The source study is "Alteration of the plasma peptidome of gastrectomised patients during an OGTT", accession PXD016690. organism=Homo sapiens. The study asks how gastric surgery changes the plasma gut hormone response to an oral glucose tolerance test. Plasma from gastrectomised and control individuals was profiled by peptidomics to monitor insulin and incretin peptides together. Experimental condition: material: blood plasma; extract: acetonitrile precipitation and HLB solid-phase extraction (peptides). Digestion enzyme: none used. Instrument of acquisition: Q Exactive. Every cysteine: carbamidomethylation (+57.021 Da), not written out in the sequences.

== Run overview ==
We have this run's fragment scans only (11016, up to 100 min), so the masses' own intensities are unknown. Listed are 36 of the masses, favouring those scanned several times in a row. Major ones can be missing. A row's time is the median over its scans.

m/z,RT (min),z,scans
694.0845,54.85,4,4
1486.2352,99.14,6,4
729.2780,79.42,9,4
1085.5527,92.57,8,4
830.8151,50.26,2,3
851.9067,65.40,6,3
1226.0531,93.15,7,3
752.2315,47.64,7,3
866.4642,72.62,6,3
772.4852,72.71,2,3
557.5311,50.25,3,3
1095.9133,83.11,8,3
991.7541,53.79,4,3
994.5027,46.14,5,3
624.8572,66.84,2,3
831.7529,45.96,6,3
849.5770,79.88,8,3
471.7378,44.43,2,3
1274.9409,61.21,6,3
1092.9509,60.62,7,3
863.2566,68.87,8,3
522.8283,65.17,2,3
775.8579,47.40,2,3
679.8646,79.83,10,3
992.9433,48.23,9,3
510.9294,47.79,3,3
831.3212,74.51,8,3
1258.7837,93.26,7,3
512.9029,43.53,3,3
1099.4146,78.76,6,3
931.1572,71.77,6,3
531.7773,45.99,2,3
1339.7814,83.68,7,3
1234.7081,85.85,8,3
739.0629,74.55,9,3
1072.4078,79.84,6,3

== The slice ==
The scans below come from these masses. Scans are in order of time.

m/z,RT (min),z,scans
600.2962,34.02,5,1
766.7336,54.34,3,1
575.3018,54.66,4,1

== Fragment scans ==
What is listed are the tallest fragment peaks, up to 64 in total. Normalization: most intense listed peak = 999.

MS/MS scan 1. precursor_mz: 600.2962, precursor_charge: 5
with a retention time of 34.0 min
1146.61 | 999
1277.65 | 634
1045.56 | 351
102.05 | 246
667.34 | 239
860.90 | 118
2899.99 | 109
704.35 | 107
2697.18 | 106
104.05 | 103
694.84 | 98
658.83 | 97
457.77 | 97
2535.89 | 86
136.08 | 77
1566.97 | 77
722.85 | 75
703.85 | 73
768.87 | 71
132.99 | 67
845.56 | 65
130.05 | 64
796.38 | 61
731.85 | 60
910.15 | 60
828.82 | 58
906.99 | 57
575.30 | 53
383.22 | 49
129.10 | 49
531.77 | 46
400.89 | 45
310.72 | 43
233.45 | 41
Peak labels: [(102.05, "a1"), (104.05, "immonium M"), (130.05, "y1-NH3"), (136.08, "immonium Y"), (457.77, "y7++"), (658.83, "b11-NH3++"), (667.34, "b11++"), (694.84, "y11-H2O++"), (703.85, "y11++"), (722.85, "b12-H2O++"), (731.85, "b12++"), (796.38, "b13++"), (860.90, "b14++"), (1045.56, "y8"), (1146.61, "y9"), (1277.65, "y10")]
Candidate: ELRIETKGQYDEEEMTMQQAKRRQ (prob. 90%)

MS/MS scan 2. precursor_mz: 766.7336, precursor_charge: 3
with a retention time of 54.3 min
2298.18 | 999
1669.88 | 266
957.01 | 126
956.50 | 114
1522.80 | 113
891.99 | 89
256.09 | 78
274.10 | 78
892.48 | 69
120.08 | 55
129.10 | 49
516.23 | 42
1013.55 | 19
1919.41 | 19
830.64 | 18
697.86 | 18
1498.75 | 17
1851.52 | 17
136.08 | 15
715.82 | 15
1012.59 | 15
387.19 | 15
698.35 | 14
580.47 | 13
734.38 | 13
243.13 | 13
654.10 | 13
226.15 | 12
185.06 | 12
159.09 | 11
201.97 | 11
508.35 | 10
Peak labels: [(120.08, "immonium F"), (185.06, "b2-H2O"), (256.09, "b3-H2O"), (274.10, "b3"), (387.19, "b4"), (516.23, "b5"), (697.86, "y13++"), (891.99, "y16++"), (956.50, "y17++"), (1522.80, "y14"), (1669.88, "y15"), (2298.18, "precursor")]
Candidate: DSALEIFKQASAFSRASQRSV (prob. 90%)

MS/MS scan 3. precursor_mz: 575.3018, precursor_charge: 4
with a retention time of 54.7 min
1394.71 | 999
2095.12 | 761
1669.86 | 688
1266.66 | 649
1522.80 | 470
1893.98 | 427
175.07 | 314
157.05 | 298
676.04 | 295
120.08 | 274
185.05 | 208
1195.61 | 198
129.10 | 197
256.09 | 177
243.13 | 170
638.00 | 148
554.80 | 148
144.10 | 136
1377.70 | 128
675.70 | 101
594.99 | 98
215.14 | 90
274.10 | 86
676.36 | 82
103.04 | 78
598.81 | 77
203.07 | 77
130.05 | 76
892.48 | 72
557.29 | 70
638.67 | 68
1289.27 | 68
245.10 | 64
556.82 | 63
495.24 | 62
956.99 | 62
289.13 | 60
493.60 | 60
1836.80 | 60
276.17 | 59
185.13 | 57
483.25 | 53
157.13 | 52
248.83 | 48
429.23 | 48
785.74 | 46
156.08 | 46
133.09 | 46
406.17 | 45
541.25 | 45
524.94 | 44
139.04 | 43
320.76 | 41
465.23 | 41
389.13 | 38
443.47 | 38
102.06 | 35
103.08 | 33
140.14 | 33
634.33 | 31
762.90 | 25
The same neutral mass as scan 2, in a different charge state and at about the same time. The peaks in common include that scan's b3, y14 and y15.
Peak labels: [(102.06, "immonium E"), (120.08, "immonium F"), (157.13, "int AL-CO"), (175.07, "a2"), (185.05, "b2-H2O"), (185.13, "int AL"), (203.07, "b2"), (215.14, "int LE-CO"), (243.13, "int LE"), (256.09, "b3-H2O"), (274.10, "b3"), (276.17, "int FK"), (554.80, "y10++"), (557.29, "y15+++"), (594.99, "y16+++"), (638.00, "y17+++"), (675.70, "y18+++"), (1195.61, "y11"), (1266.66, "y12"), (1377.70, "y13-NH3"), (1394.71, "y13"), (1522.80, "y14"), (1669.86, "y15"), (1893.98, "y17-H2O")]
Candidate: DSALEIFKQASAFSRASQRSV (prob. 99%)

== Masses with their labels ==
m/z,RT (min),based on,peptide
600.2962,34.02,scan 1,ELRIETKGQYDEEEMTMQQAKRRQ
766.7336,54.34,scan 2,DSALEIFKQASAFSRASQRSV
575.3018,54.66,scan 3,DSALEIFKQASAFSRASQRSV